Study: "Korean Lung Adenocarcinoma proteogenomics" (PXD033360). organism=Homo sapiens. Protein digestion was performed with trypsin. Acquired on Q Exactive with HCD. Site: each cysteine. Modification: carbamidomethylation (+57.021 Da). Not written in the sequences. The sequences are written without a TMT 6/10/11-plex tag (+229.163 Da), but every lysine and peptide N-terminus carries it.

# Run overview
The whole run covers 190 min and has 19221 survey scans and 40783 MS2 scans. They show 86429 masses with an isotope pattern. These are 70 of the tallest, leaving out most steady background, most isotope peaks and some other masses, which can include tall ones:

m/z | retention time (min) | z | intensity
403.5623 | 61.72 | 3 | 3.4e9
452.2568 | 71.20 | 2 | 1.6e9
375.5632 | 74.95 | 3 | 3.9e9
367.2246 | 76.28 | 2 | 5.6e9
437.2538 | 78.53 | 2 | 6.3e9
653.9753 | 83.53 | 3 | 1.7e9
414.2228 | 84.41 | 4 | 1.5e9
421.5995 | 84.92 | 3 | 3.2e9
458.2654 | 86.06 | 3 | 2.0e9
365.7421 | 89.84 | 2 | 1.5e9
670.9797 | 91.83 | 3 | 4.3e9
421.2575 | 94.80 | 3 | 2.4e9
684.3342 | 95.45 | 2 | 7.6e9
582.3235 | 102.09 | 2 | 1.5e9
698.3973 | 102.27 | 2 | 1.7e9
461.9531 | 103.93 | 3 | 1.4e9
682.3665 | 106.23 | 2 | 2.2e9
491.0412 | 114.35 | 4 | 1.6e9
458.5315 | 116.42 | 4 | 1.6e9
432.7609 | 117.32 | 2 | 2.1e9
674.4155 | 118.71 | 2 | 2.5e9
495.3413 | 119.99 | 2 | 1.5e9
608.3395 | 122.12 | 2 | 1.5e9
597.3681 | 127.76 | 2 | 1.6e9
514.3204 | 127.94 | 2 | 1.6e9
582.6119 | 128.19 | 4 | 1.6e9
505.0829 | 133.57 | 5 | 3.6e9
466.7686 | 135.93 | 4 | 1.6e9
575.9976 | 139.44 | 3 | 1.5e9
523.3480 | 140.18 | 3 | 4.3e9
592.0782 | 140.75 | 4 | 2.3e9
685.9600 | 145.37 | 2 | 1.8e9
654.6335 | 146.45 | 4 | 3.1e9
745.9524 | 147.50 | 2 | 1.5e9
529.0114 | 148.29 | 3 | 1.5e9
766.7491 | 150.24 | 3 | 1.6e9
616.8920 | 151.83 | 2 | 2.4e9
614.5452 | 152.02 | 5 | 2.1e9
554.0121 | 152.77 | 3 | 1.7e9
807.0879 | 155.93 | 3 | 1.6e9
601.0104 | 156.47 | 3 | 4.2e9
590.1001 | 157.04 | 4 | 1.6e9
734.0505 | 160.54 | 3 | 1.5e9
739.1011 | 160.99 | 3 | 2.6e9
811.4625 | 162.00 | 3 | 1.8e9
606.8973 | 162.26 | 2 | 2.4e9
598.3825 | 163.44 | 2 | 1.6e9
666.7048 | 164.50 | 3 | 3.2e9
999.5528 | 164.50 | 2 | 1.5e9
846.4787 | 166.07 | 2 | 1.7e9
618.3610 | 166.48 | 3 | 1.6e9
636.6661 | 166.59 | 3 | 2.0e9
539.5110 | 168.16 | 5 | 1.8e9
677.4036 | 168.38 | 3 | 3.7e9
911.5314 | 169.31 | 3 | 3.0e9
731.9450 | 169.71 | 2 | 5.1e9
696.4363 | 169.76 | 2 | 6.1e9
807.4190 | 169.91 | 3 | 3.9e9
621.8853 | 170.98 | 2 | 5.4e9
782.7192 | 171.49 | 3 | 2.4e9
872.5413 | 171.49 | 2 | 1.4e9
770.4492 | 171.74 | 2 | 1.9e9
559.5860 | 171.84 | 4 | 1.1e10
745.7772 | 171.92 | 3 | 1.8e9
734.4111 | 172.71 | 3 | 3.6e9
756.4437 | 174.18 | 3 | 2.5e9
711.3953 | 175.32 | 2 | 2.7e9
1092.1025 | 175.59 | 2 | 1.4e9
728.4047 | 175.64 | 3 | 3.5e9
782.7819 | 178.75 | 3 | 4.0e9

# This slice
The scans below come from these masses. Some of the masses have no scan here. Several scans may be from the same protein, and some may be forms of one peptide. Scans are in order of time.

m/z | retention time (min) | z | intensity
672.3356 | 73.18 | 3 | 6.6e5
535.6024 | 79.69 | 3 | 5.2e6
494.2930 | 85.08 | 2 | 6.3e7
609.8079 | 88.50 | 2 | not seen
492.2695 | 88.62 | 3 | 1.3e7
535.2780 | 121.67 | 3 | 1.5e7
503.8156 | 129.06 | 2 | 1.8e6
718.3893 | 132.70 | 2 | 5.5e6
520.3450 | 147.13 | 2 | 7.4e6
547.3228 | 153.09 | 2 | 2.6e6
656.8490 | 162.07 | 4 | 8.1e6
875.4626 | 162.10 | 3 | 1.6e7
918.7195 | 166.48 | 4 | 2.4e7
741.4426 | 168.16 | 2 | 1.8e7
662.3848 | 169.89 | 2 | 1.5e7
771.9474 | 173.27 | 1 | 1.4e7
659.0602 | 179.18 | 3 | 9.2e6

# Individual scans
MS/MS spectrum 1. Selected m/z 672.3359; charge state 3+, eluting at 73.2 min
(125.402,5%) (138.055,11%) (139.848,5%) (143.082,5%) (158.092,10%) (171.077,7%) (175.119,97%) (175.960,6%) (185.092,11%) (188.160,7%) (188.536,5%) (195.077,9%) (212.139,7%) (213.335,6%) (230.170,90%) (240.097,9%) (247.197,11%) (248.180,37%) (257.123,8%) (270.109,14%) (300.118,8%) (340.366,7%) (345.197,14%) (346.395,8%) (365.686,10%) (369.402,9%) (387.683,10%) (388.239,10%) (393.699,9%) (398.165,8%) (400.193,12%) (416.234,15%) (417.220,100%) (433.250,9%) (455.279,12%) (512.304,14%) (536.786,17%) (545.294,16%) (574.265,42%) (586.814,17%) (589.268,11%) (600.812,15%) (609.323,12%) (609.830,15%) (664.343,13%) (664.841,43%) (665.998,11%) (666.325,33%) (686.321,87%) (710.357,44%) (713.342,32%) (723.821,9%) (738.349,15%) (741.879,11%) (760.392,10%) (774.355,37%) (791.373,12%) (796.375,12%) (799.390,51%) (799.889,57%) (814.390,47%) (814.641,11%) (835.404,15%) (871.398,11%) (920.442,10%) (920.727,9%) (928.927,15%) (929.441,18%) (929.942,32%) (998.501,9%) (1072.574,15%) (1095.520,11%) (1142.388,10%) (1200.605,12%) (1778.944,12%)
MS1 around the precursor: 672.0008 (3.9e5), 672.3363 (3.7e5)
Peak annotations: 158.092 is y1-NH3, 175.119 is y1, 230.170 is cleaved tag, 257.123 is QQ internal, 270.109 is PGD internal, 345.197 is b1, 365.686 is b4++, 398.165 is QPGD internal, 400.193 is y3-NH3, 417.220 is y3, 536.786 is b7++, 574.265 is b3, 589.268 is y5, 600.812 is b8++, 664.841 is b9++, 665.998 is parent-H2O+++, 666.325 is parent-NH3+++, 686.321 is y6, 713.342 is b4-NH3, 741.879 is b11++, 796.375 is y7-H2O, 799.390 is b12++, 799.889 is b12++ isotope, 835.404 is y14++, 920.442 is b14++, 1200.605 is b8
Interpretation: DNDRTLQQQPGDQNR as its M+1 isotope (prob. 0.99)
Source protein: Cytosolic carboxypeptidase 1 (AGTPBP1, Q9UPW5)

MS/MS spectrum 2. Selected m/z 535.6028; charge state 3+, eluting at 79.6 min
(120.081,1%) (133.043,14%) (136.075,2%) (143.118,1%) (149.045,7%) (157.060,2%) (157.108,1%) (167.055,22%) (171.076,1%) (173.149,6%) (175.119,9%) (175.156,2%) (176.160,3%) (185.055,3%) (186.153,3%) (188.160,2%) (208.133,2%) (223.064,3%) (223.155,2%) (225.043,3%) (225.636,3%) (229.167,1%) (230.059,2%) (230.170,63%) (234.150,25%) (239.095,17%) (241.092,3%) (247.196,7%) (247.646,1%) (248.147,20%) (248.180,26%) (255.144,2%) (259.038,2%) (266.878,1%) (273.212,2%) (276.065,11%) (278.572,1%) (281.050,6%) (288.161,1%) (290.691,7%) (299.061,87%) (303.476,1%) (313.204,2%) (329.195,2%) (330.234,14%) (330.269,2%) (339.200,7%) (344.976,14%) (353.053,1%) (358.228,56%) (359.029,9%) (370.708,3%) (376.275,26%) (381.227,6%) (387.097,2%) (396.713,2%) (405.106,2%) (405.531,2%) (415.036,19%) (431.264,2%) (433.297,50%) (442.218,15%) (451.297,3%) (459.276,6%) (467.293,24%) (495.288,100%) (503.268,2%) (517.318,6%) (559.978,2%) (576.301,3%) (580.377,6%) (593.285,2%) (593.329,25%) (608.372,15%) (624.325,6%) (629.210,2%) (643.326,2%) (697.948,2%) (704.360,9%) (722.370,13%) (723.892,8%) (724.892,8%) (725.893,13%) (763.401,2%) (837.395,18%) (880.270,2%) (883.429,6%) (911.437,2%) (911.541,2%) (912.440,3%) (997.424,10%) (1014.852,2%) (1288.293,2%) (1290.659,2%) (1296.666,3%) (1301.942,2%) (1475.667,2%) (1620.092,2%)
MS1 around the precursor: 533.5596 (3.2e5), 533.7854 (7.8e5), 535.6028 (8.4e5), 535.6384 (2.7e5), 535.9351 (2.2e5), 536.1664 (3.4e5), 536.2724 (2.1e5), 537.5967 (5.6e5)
Peak annotations: 133.043 is immonium C(cam), 230.170 is cleaved tag, 248.147 is b2++, 276.065 is CD internal, 330.234 is a1, 358.228 is b1, 376.275 is y1, 387.097 is CDE-H2O internal, 405.106 is CDE internal, 433.297 is y2, 442.218 is b5++, 467.293 is a2, 495.288 is b2, 576.301 is y3-NH3, 580.377 is a3, 593.329 is y3, 608.372 is b3, 704.360 is y4-H2O, 722.370 is y4, 837.395 is y5, 883.429 is b5, 997.424 is y6
Interpretation: QHICDECGK (prob. 0.99)
Source protein: Zinc finger protein 24 (ZNF24, P17028)

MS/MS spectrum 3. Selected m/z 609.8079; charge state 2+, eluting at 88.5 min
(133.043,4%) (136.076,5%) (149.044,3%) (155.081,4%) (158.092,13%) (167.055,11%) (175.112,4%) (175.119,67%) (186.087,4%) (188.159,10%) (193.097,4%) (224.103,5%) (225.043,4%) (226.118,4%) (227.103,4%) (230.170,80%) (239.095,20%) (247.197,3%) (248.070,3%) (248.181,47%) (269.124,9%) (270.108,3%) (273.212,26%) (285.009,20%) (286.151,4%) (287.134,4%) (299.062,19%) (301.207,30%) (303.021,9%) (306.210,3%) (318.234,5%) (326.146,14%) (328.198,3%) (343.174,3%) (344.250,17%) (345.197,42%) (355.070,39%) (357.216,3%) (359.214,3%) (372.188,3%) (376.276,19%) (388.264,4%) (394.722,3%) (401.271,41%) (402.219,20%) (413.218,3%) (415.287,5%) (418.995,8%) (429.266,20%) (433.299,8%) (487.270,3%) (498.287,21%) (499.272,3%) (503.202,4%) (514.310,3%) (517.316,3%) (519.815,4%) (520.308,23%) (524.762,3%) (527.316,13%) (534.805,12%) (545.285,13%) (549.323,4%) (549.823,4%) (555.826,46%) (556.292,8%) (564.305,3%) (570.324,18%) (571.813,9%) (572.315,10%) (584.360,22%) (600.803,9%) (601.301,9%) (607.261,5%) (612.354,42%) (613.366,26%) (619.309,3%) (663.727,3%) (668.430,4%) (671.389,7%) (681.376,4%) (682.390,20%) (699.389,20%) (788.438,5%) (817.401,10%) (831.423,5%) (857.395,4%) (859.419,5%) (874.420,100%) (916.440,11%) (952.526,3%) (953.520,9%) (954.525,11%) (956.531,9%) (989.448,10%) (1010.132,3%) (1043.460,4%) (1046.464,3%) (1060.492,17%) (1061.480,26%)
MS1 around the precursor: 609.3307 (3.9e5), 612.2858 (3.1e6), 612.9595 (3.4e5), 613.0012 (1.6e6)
Peak annotations: 133.043 is immonium C(cam), 158.092 is y1-NH3, 175.119 is y1, 230.170 is cleaved tag, 286.151 is y2-NH3, 343.174 is y3-NH3, 345.197 is b1, 402.219 is b2, 499.272 is b3, 503.202 is y4-NH3, 584.360 is a4, 600.803 is parent-H2O++, 601.301 is parent-NH3++, 607.261 is y5, 612.354 is b4, 671.389 is a5, 681.376 is b5-H2O, 699.389 is b5, 817.401 is y7, 831.423 is a6, 857.395 is y8-NH3, 859.419 is b6, 874.420 is y8, 916.440 is b7
Interpretation: N[+0.9840]GPLSCGQR (prob. 0.99)
Source protein: Coagulation factor XII (F12, P00748)

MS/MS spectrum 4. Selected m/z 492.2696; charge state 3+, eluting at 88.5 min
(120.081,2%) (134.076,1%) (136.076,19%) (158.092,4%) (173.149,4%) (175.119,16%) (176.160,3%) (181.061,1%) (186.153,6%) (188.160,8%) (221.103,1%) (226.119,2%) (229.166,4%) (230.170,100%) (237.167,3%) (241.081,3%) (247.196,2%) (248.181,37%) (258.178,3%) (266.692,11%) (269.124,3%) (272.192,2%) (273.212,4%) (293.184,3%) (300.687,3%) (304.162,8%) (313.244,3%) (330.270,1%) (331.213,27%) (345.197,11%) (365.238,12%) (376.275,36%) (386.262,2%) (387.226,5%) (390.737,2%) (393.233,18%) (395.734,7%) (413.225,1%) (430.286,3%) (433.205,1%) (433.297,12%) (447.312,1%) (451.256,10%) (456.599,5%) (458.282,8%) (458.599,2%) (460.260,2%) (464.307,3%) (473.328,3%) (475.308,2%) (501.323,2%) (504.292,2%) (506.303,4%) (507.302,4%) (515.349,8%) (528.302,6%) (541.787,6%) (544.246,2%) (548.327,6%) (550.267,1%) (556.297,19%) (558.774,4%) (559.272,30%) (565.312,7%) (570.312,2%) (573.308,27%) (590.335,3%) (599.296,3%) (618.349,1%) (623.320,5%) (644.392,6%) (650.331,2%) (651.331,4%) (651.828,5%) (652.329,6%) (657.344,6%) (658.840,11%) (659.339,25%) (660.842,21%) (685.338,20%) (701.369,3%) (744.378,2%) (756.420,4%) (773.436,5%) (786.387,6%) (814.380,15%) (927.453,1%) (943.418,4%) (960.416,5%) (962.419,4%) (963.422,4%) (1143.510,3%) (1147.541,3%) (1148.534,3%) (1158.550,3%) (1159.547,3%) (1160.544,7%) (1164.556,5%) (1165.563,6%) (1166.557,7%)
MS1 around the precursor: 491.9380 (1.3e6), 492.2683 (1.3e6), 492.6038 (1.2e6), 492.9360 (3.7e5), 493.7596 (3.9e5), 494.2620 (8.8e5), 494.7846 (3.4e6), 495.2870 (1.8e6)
Peak annotations: 136.076 is immonium Y, 230.170 is cleaved tag, 258.178 is y2-NH3++, 266.692 is y2++, 331.213 is y3++, 365.238 is a1, 376.275 is y1, 393.233 is b1, 395.734 is y4++, 460.260 is y5++, 515.349 is y2-NH3, 528.302 is a2, 541.787 is y6++, 550.267 is b6++, 556.297 is b2, 644.392 is y3-NH3, 657.344 is a3, 685.338 is b3, 773.436 is y4-NH3, 786.387 is a4, 814.380 is b4, 943.418 is b5
Interpretation: YYEEERK (prob. 0.99)
Source protein: LIM and calponin homology domains-containing protein 1 (LIMCH1, Q9UPQ0)

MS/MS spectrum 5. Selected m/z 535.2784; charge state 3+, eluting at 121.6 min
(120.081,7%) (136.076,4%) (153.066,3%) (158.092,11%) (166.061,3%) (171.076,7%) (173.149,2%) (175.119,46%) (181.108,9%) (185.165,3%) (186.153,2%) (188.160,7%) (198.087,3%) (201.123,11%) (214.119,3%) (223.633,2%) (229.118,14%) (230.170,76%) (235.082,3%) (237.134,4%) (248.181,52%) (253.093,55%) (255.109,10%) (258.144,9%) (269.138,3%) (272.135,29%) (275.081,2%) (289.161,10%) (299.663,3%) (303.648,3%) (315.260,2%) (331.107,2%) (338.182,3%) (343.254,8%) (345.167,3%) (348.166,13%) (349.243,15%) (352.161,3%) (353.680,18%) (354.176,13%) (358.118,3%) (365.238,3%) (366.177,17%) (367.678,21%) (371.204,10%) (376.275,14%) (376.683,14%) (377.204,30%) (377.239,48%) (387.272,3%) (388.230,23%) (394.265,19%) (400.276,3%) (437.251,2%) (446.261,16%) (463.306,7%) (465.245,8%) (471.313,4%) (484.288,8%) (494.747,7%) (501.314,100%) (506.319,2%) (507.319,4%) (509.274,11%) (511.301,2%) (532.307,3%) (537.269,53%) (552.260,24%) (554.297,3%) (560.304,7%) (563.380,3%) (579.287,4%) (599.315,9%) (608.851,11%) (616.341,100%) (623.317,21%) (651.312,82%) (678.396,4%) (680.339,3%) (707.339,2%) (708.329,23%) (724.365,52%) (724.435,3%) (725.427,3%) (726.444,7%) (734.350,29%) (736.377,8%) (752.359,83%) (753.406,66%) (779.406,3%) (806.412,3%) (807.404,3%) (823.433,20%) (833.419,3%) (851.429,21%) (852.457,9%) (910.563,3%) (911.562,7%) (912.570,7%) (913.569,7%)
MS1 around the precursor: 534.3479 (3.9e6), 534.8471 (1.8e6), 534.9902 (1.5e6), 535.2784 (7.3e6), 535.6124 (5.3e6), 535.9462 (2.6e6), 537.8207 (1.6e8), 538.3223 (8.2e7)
Peak annotations: 120.081 is immonium F, 158.092 is y1-NH3, 175.119 is y1, 201.123 is TV internal, 214.119 is VN internal, 229.118 is DI internal, 230.170 is cleaved tag, 237.134 is VH internal, 253.093 is HD internal, 272.135 is y2-NH3, 275.081 is CN internal, 289.161 is y2, 338.182 is TVH internal, 349.243 is a1, 352.161 is VHD internal, 366.177 is HDI internal, 371.204 is y3-NH3, 377.204 is y6++, 377.239 is b1, 388.230 is y3, 465.245 is VHDI internal, 484.288 is y4-NH3, 494.747 is b6++, 501.314 is y4, 509.274 is a2, 537.269 is b2, 552.260 is b7++, 599.315 is y5-NH3, 616.341 is y5, 623.317 is a3, 651.312 is b3, 724.365 is a4, 734.350 is b4-H2O, 736.377 is y6-NH3, 752.359 is b4, 753.406 is y6, 823.433 is a5, 833.419 is b5-H2O, 851.429 is b5
Interpretation: FCNTVHDIVNR (prob. 0.99)
Source protein: Cleavage and polyadenylation specificity factor subunit 3 (CPSF3, Q9UKF6)

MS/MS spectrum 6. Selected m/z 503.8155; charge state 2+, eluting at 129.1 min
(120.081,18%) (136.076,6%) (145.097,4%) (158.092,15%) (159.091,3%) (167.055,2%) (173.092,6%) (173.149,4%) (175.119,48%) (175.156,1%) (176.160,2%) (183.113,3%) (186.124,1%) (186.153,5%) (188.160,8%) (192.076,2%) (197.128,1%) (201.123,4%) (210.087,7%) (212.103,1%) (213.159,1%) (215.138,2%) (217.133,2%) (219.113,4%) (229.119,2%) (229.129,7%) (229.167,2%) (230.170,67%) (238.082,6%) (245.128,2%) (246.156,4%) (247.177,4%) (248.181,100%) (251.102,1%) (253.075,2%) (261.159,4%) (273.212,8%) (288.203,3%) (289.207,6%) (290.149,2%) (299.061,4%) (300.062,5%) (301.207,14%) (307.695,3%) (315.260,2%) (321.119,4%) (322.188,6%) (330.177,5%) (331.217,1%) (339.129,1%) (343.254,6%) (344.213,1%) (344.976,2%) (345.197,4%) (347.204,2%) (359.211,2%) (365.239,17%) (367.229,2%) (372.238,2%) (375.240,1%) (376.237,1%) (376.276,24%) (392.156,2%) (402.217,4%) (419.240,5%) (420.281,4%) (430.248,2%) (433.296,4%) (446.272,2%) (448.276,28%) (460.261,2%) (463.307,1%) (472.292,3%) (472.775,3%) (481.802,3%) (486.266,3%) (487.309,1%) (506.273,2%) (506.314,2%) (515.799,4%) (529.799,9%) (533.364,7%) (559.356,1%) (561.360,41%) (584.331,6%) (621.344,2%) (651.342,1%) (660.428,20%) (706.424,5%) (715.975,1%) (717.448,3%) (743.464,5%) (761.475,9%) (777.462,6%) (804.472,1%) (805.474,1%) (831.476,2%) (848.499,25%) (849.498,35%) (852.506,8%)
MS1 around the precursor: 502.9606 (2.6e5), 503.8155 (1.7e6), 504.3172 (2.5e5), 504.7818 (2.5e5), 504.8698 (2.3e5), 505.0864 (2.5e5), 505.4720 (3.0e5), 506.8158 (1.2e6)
Peak annotations: 120.081 is immonium F, 158.092 is y1-NH3, 175.119 is y1, 229.129 is y2-NH3, 230.170 is cleaved tag, 246.156 is y2, 273.212 is a1, 301.207 is b1, 330.177 is y3-NH3, 347.204 is y3, 420.281 is a2, 446.272 is y4, 448.276 is b2, 533.364 is a3, 559.356 is y5, 561.360 is b3, 660.428 is b4, 706.424 is y6, 743.464 is b5-H2O, 761.475 is b5
Interpretation: AFLVTAR (prob. 0.99)
Source protein: F-actin-uncapping protein LRRC16A (CARMIL1, Q5VZK9)

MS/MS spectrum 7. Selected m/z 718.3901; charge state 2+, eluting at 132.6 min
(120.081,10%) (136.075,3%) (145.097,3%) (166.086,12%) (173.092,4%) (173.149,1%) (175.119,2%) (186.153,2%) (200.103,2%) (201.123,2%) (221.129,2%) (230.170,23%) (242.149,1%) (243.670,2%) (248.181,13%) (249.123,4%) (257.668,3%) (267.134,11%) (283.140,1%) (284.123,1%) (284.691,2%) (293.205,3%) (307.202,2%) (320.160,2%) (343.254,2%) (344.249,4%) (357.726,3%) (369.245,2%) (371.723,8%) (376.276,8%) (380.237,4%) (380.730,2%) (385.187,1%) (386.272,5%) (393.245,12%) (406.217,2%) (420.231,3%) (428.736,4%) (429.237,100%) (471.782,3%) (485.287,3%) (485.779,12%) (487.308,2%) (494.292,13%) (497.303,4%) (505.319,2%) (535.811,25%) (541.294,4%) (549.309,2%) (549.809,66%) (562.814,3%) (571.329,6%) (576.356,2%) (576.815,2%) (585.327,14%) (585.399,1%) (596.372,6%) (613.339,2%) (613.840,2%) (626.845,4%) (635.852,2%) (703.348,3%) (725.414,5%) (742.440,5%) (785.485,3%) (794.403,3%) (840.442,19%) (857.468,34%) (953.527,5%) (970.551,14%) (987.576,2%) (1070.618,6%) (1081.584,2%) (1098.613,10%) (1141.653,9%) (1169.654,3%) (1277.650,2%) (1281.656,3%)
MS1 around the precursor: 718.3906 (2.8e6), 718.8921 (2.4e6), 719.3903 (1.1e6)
Peak annotations: 120.081 is immonium F, 145.097 is AT-CO internal, 166.086 is y1, 173.092 is AT internal, 200.103 is QA internal, 230.170 is cleaved tag, 242.149 is LQ internal, 249.123 is y2-H2O, 267.134 is y2, 320.160 is y3-H2O, 386.272 is b1, 420.231 is b5-H2O++, 429.237 is b5++, 485.779 is b6++, 497.303 is b2-NH3, 541.294 is b7-NH3++, 549.809 is b7++, 576.815 is b8-NH3++, 585.327 is b8++, 585.399 is a3, 596.372 is b3-NH3, 626.845 is b9-H2O++, 635.852 is b9++, 725.414 is b4-NH3, 742.440 is b4, 840.442 is b5-NH3, 857.468 is b5, 953.527 is b6-NH3, 970.551 is b6, 1070.618 is a7, 1081.584 is b7-NH3, 1098.613 is b7, 1141.653 is a8, 1169.654 is b8
Interpretation: RQVEDLQATF (prob. 0.99)
Source protein: Perilipin-3 (PLIN3, O60664)

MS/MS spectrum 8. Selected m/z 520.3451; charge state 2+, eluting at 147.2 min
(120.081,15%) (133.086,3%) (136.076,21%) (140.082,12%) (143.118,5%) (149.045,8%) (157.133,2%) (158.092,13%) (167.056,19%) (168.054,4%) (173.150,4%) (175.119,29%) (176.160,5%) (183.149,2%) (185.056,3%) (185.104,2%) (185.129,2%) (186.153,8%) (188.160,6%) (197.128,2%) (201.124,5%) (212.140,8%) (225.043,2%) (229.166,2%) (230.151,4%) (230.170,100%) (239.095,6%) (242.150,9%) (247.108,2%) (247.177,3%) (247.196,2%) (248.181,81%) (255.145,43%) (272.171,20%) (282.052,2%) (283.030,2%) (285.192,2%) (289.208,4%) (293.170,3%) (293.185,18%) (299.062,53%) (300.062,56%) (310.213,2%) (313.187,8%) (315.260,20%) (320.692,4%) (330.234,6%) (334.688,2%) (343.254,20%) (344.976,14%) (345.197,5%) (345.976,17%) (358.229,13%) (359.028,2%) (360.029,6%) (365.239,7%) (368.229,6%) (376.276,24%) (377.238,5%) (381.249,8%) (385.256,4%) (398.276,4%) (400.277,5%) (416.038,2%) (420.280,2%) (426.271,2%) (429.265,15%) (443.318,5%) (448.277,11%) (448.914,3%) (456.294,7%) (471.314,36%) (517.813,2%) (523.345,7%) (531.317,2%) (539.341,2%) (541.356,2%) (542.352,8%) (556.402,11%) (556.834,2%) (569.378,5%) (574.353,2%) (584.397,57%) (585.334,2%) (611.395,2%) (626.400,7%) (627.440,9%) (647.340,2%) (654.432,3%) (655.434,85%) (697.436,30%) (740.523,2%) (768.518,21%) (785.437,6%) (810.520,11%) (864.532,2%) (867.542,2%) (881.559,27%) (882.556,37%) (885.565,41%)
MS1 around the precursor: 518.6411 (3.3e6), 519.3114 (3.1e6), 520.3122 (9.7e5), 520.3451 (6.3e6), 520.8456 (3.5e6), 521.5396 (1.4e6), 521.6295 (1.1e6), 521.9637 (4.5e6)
Peak annotations: 158.092 is y1-NH3, 175.119 is y1, 230.170 is cleaved tag, 242.150 is AGL internal, 255.145 is y2-NH3, 272.171 is y2, 285.192 is y5++, 313.187 is AGLA internal, 315.260 is a1, 343.254 is b1, 368.229 is y3-NH3, 385.256 is y3, 443.318 is a3, 456.294 is y4, 471.314 is b3, 556.402 is a4, 569.378 is y5, 584.397 is b4, 626.400 is y6, 627.440 is a5, 655.434 is b5, 697.436 is y7, 740.523 is a6, 768.518 is b6
Interpretation: LAGLALPR (prob. 0.65); LGALALPR (prob. 0.25)
Different peptides fit this precursor.

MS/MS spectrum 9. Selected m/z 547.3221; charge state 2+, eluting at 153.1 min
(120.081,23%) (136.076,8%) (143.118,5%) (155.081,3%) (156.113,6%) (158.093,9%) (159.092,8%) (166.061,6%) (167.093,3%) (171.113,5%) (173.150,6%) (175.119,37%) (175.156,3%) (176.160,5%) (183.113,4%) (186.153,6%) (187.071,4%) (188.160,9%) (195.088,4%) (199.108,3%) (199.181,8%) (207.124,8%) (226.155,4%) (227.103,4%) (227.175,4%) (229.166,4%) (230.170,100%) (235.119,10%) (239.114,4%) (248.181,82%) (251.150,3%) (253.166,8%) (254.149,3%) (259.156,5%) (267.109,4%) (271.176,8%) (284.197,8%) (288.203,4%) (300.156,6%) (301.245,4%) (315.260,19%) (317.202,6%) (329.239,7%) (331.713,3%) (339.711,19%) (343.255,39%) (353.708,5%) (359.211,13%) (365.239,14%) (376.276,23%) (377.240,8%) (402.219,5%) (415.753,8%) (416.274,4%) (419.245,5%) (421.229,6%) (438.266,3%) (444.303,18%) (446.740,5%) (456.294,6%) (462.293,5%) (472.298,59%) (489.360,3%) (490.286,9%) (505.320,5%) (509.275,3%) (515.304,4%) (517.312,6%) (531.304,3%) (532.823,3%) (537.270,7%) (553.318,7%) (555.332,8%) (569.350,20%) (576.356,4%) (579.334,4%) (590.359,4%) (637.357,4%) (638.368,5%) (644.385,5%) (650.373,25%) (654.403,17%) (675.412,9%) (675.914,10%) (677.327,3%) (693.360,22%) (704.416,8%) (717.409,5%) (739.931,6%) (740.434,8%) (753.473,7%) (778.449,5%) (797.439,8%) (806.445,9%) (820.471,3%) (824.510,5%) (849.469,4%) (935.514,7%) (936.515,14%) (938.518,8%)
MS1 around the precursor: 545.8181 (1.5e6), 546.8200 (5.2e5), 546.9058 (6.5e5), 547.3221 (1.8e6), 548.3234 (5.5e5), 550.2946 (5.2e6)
Peak annotations: 120.081 is immonium F, 158.093 is y1-NH3, 175.119 is y1, 230.170 is cleaved tag, 271.176 is y2-NH3, 288.203 is y2, 359.211 is y6++, 377.240 is b1, 509.275 is a2, 537.270 is b2, 693.360 is b4, 717.409 is y6, 778.449 is a5, 806.445 is b5
Interpretation: FCVGLLR (prob. 0.90)
Source protein: Cytosolic carboxypeptidase 1 (AGTPBP1, Q9UPW5)

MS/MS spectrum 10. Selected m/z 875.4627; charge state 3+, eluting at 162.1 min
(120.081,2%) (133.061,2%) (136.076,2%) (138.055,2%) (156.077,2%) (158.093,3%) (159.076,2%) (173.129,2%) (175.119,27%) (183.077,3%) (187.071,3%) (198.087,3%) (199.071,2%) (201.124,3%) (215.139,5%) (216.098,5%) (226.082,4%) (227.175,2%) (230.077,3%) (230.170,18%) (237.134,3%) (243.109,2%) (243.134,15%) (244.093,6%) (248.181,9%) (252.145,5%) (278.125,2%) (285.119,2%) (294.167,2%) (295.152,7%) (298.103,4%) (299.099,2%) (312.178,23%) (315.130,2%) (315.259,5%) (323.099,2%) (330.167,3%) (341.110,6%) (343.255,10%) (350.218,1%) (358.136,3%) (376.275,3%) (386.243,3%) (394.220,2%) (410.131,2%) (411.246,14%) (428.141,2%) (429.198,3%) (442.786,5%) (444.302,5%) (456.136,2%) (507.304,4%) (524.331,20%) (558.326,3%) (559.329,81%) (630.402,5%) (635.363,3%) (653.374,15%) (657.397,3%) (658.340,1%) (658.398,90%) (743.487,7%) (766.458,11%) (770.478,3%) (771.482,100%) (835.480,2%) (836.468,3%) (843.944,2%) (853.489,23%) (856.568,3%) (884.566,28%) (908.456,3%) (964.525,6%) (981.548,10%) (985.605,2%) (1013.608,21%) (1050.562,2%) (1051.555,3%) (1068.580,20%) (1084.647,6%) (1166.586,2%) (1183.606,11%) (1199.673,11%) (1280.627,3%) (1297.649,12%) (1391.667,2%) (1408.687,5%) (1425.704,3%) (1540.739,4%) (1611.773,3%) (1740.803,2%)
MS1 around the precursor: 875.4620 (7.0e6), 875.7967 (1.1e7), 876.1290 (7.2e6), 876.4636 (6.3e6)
Peak annotations: 158.093 is y1-NH3, 159.076 is AD-CO internal, 173.129 is SL-CO internal, 175.119 is y1, 187.071 is AD internal, 198.087 is SQ-H2O internal, 201.124 is SL internal, 215.139 is LE-CO internal, 216.098 is SQ internal, 227.175 is IL internal, 230.077 is ND internal, 230.170 is cleaved tag, 237.134 is VH internal, 243.109 is QN internal, 243.134 is LE internal, 244.093 is DQ internal, 294.167 is y2-H2O, 295.152 is y2-NH3, 312.178 is y2, 315.130 is ADQ internal, 315.259 is a1, 330.167 is SLE internal, 343.255 is b1, 350.218 is LVH internal, 358.136 is DQN internal, 394.220 is y3-NH3, 411.246 is y3, 429.198 is LEAD internal, 444.302 is b2, 507.304 is y4-NH3, 524.331 is y4, 559.329 is b3, 630.402 is a4, 635.363 is y5-H2O, 653.374 is y5, 658.398 is b4, 743.487 is a5, 766.458 is y6, 771.482 is b5, 835.480 is y7-H2O, 836.468 is y7-NH3, 853.489 is y7, 856.568 is a6, 884.566 is b6, 964.525 is y8-NH3, 981.548 is y8, 1013.608 is b7, 1050.562 is y9-H2O, 1051.555 is y9-NH3, 1068.580 is y9, 1084.647 is b8, 1166.586 is y10-NH3, 1183.606 is y10, 1199.673 is b9, 1280.627 is y11-NH3, 1297.649 is y11, 1408.687 is y12-NH3, 1425.704 is y12, 1540.739 is y13, 1611.773 is y14, 1740.803 is y15
Interpretation: LTDVILEADQNDSQSLELVHR (prob. 0.99)
Source protein: Inositol-tetrakisphosphate 1-kinase (ITPK1, Q13572)

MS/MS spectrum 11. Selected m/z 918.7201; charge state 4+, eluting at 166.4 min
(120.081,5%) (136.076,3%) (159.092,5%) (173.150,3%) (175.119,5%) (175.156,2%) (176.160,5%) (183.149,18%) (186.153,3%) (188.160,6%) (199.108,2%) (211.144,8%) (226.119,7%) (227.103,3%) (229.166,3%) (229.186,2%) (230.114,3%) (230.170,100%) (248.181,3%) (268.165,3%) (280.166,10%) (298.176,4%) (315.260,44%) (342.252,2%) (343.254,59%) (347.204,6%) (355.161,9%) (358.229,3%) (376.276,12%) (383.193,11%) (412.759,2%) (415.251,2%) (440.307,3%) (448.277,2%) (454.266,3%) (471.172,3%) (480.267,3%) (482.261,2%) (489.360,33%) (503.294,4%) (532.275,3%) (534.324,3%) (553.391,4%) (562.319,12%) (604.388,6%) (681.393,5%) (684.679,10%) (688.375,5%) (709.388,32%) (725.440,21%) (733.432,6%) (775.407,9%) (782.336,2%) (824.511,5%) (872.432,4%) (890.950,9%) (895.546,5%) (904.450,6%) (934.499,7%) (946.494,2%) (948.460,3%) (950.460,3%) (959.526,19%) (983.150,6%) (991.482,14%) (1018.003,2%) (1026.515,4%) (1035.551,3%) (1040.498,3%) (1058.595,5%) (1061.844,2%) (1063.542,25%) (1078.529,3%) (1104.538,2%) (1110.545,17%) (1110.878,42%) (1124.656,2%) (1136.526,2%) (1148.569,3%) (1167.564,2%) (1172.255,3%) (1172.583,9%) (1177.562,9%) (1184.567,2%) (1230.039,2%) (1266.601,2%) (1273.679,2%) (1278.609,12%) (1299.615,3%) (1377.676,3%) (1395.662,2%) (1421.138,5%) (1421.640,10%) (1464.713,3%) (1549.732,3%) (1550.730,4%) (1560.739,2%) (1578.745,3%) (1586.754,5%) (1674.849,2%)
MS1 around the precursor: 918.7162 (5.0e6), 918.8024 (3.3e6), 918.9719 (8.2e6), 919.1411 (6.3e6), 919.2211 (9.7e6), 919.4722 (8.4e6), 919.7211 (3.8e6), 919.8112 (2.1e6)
Peak annotations: 120.081 is immonium F, 136.076 is immonium Y, 230.170 is cleaved tag, 268.165 is PIG internal, 315.260 is a1, 343.254 is b1, 376.276 is y1, 383.193 is PIGD internal, 440.307 is b2, 471.172 is PEED internal, 480.267 is y6++, 482.261 is PIGDV internal, 489.360 is y2, 553.391 is b3, 604.388 is y3, 684.679 is y15+++, 725.440 is b5, 733.432 is y4, 824.511 is b6, 890.950 is y13++, 895.546 is b7, 946.494 is b15++, 948.460 is y14++, 959.526 is y6, 983.150 is y23+++, 1018.003 is y15-NH3++, 1026.515 is y15++, 1040.498 is y25+++, 1058.595 is y7, 1061.844 is b26+++, 1110.545 is y27+++, 1110.878 is y27+++ isotope, 1124.656 is b9, 1184.567 is y18-NH3++
Interpretation: LPIGDVATQYFADRDMFCAGRVPEEDLK (prob. 0.99)
Source protein: T-complex protein 1 subunit eta (CCT7, Q99832)

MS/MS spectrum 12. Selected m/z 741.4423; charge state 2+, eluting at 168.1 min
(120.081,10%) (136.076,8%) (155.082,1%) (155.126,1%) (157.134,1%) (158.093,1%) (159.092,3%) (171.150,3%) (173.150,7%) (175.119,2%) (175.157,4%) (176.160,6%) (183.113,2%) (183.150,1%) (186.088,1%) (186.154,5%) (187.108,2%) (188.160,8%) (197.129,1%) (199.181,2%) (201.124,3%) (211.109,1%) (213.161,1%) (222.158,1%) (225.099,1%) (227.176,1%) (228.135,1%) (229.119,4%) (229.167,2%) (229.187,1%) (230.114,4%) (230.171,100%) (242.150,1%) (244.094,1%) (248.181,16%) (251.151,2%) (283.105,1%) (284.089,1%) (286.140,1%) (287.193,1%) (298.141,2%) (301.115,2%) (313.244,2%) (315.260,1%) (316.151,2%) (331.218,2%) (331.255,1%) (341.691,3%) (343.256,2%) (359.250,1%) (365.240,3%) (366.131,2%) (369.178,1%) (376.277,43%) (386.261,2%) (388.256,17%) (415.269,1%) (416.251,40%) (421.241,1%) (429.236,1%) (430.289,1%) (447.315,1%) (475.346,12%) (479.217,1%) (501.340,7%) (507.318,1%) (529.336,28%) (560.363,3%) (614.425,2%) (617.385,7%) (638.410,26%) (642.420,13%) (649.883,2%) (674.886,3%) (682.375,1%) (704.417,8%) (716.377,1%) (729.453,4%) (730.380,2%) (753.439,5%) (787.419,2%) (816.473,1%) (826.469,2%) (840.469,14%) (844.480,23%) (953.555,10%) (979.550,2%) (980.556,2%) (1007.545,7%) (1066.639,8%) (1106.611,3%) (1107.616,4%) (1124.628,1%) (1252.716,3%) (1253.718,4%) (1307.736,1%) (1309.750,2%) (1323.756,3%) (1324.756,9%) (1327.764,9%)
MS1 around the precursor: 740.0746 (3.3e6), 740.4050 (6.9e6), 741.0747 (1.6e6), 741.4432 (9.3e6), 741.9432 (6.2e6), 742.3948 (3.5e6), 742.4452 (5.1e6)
Peak annotations: 136.076 is immonium Y, 159.092 is immonium W, 183.113 is LS-H2O internal, 199.181 is LL-CO internal, 201.124 is LS internal, 227.176 is LL internal, 230.171 is cleaved tag, 298.141 is LSD-H2O internal, 316.151 is LSD internal, 359.250 is y1-NH3, 366.131 is SDY internal, 376.277 is y1, 388.256 is a1, 416.251 is b1, 429.236 is LLSD internal, 475.346 is y2, 479.217 is LSDY internal, 501.340 is a2, 529.336 is b2, 614.425 is a3, 638.410 is y3, 642.420 is b3, 729.453 is b4, 753.439 is y4, 826.469 is b5-H2O, 840.469 is y5, 844.480 is b5, 953.555 is y6, 979.550 is a6, 980.556 is a6 isotope, 1007.545 is b6, 1066.639 is y7, 1106.611 is b7, 1107.616 is b7 isotope
Interpretation: WLLSDYVK (prob. 0.99)
Source protein: Cleavage and polyadenylation specificity factor subunit 3 (CPSF3, Q9UKF6)

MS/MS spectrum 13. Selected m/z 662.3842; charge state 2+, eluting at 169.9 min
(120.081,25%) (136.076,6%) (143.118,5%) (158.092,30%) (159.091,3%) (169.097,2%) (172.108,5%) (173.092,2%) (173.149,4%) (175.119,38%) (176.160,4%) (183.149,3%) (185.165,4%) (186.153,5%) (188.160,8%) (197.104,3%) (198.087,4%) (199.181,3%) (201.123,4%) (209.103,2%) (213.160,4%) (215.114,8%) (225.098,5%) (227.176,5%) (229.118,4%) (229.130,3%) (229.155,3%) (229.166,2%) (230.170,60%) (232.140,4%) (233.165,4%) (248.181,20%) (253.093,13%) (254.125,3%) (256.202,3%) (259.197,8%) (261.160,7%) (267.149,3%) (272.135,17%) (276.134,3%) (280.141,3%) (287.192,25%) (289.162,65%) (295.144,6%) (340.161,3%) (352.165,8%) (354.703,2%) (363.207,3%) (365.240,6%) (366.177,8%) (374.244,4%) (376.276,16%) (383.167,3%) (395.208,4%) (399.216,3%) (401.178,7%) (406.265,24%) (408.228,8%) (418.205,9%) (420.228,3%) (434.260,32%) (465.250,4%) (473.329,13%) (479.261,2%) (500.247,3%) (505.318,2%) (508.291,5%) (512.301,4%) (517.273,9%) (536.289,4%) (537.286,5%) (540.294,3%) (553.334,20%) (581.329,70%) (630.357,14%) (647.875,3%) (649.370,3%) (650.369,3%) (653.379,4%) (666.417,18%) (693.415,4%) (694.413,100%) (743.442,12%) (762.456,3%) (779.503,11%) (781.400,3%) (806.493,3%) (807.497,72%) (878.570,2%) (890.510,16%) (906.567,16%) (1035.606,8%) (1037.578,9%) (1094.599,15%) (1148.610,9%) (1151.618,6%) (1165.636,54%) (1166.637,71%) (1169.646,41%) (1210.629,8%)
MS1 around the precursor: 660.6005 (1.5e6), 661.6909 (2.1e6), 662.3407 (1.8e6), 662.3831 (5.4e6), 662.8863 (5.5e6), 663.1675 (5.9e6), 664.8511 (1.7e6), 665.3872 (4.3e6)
Peak annotations: 120.081 is immonium F, 158.092 is y1-NH3, 175.119 is y1, 185.165 is LV-CO internal, 199.181 is LL-CO internal, 201.123 is VE-CO internal, 213.160 is LV internal, 215.114 is y2-NH3, 227.176 is LL internal, 229.118 is VE internal, 230.170 is cleaved tag, 232.140 is y2, 233.165 is FL-CO internal, 259.197 is a1, 261.160 is FL internal, 267.149 is FF-CO internal, 272.135 is y3-NH3, 287.192 is b1, 289.162 is y3, 295.144 is FF internal, 374.244 is FLL internal, 401.178 is y4-NH3, 406.265 is a2, 408.228 is FFL internal, 418.205 is y4, 434.260 is b2, 500.247 is y5-NH3, 517.273 is y5, 553.334 is a3, 581.329 is b3, 630.357 is y6, 653.379 is parent-H2O++, 666.417 is a4, 694.413 is b4, 743.442 is y7, 779.503 is a5, 807.497 is b5, 878.570 is a6, 890.510 is y8, 906.567 is b6, 1035.606 is b7, 1037.578 is y9
Interpretation: GFFLLVEGGR (prob. 0.99)
Source protein: Alkaline phosphatase, tissue-nonspecific isozyme (ALPL, P05186)

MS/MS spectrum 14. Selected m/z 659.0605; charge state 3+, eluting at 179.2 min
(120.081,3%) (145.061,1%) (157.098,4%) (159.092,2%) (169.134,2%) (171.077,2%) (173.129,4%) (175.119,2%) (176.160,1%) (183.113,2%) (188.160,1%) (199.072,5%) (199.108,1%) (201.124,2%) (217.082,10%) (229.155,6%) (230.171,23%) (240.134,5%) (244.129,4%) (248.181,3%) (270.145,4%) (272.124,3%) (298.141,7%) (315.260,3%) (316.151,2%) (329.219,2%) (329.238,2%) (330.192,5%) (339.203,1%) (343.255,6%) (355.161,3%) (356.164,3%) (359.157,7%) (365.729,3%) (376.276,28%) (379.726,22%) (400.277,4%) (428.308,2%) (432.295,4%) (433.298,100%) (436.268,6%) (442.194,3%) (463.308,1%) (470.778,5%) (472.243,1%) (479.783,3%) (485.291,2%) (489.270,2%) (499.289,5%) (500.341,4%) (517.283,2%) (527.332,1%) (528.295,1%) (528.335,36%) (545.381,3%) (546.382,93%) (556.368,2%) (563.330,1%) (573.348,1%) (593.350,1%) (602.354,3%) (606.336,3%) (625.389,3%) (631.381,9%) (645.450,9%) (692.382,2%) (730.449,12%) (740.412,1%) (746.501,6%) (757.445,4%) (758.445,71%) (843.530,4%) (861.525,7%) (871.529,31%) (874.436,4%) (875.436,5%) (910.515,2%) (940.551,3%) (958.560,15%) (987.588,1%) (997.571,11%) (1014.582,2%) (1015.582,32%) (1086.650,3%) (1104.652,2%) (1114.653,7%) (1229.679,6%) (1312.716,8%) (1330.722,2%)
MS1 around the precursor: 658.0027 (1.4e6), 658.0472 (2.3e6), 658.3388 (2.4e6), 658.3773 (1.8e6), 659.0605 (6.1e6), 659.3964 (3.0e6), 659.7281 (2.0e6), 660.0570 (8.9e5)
Peak annotations: 145.061 is SG internal, 157.098 is GV internal, 173.129 is LS-CO internal, 183.113 is LS-H2O internal, 199.072 is DT-H2O internal, 201.124 is LS internal, 217.082 is DT internal, 230.171 is cleaved tag, 244.129 is SGV internal, 272.124 is GVD internal, 298.141 is VDT-H2O internal, 315.260 is a1, 316.151 is VDT internal, 343.255 is b1, 359.157 is SGVD internal, 376.276 is y1, 400.277 is b2, 433.298 is y2, 500.341 is a3, 528.335 is b3, 546.382 is y3, 645.450 is y4, 730.449 is a5, 746.501 is y5, 758.445 is b5, 843.530 is a6, 861.525 is y6, 871.529 is b6, 940.551 is b7-H2O, 958.560 is b7, 987.588 is a8, 997.571 is b8-H2O, 1015.582 is b8, 1086.650 is a9, 1104.652 is y9, 1114.653 is b9, 1229.679 is b10, 1312.716 is b11-H2O, 1330.722 is b11
Interpretation: LGQMVLSGVDTVLGK (prob. 0.99)
Source protein: Perilipin-3 (PLIN3, O60664)

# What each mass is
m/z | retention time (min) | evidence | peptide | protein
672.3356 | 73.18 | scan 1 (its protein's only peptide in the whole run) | DNDRTLQQQPGDQNR as its M+1 isotope | AGTPBP1 (rests on one peptide)
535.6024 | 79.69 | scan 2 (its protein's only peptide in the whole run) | QHICDECGK | ZNF24 (rests on one peptide)
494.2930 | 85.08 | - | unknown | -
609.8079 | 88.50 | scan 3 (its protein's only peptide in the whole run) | N[+0.9840]GPLSCGQR | F12 (rests on one peptide)
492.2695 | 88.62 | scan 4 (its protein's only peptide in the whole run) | YYEEERK | LIMCH1 (rests on one peptide)
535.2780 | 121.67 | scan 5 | FCNTVHDIVNR | CPSF3
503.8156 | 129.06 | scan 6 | AFLVTAR | CARMIL1
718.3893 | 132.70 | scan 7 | RQVEDLQATF | PLIN3
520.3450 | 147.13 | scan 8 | LAGLALPR (uncertain) | -
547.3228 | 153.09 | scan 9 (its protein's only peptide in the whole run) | FCVGLLR | AGTPBP1 (rests on one peptide)
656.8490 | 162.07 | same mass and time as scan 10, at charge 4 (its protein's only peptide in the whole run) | LTDVILEADQNDSQSLELVHR | ITPK1 (rests on one peptide)
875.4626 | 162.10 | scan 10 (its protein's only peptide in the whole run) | LTDVILEADQNDSQSLELVHR | ITPK1 (rests on one peptide)
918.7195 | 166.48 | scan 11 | LPIGDVATQYFADRDMFCAGRVPEEDLK | CCT7
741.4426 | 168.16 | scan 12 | WLLSDYVK | CPSF3
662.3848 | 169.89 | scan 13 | GFFLLVEGGR | ALPL
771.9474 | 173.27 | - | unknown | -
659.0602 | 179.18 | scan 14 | LGQMVLSGVDTVLGK | PLIN3

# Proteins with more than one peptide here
- Scans 1 and 9: 2 peptides of Cytosolic carboxypeptidase 1 (AGTPBP1, Q9UPW5). These scans cover residues 504-518 and 1130-1136 of its 1226 residues.
- Scans 5 and 12: 2 peptides of Cleavage and polyadenylation specificity factor subunit 3 (CPSF3, Q9UKF6). These scans cover residues 105-112 and 222-232 of its 684 residues.
- Scans 7 and 14: 2 peptides of Perilipin-3 (PLIN3, O60664). These scans cover residues 181-195 and 364-373 of its 434 residues.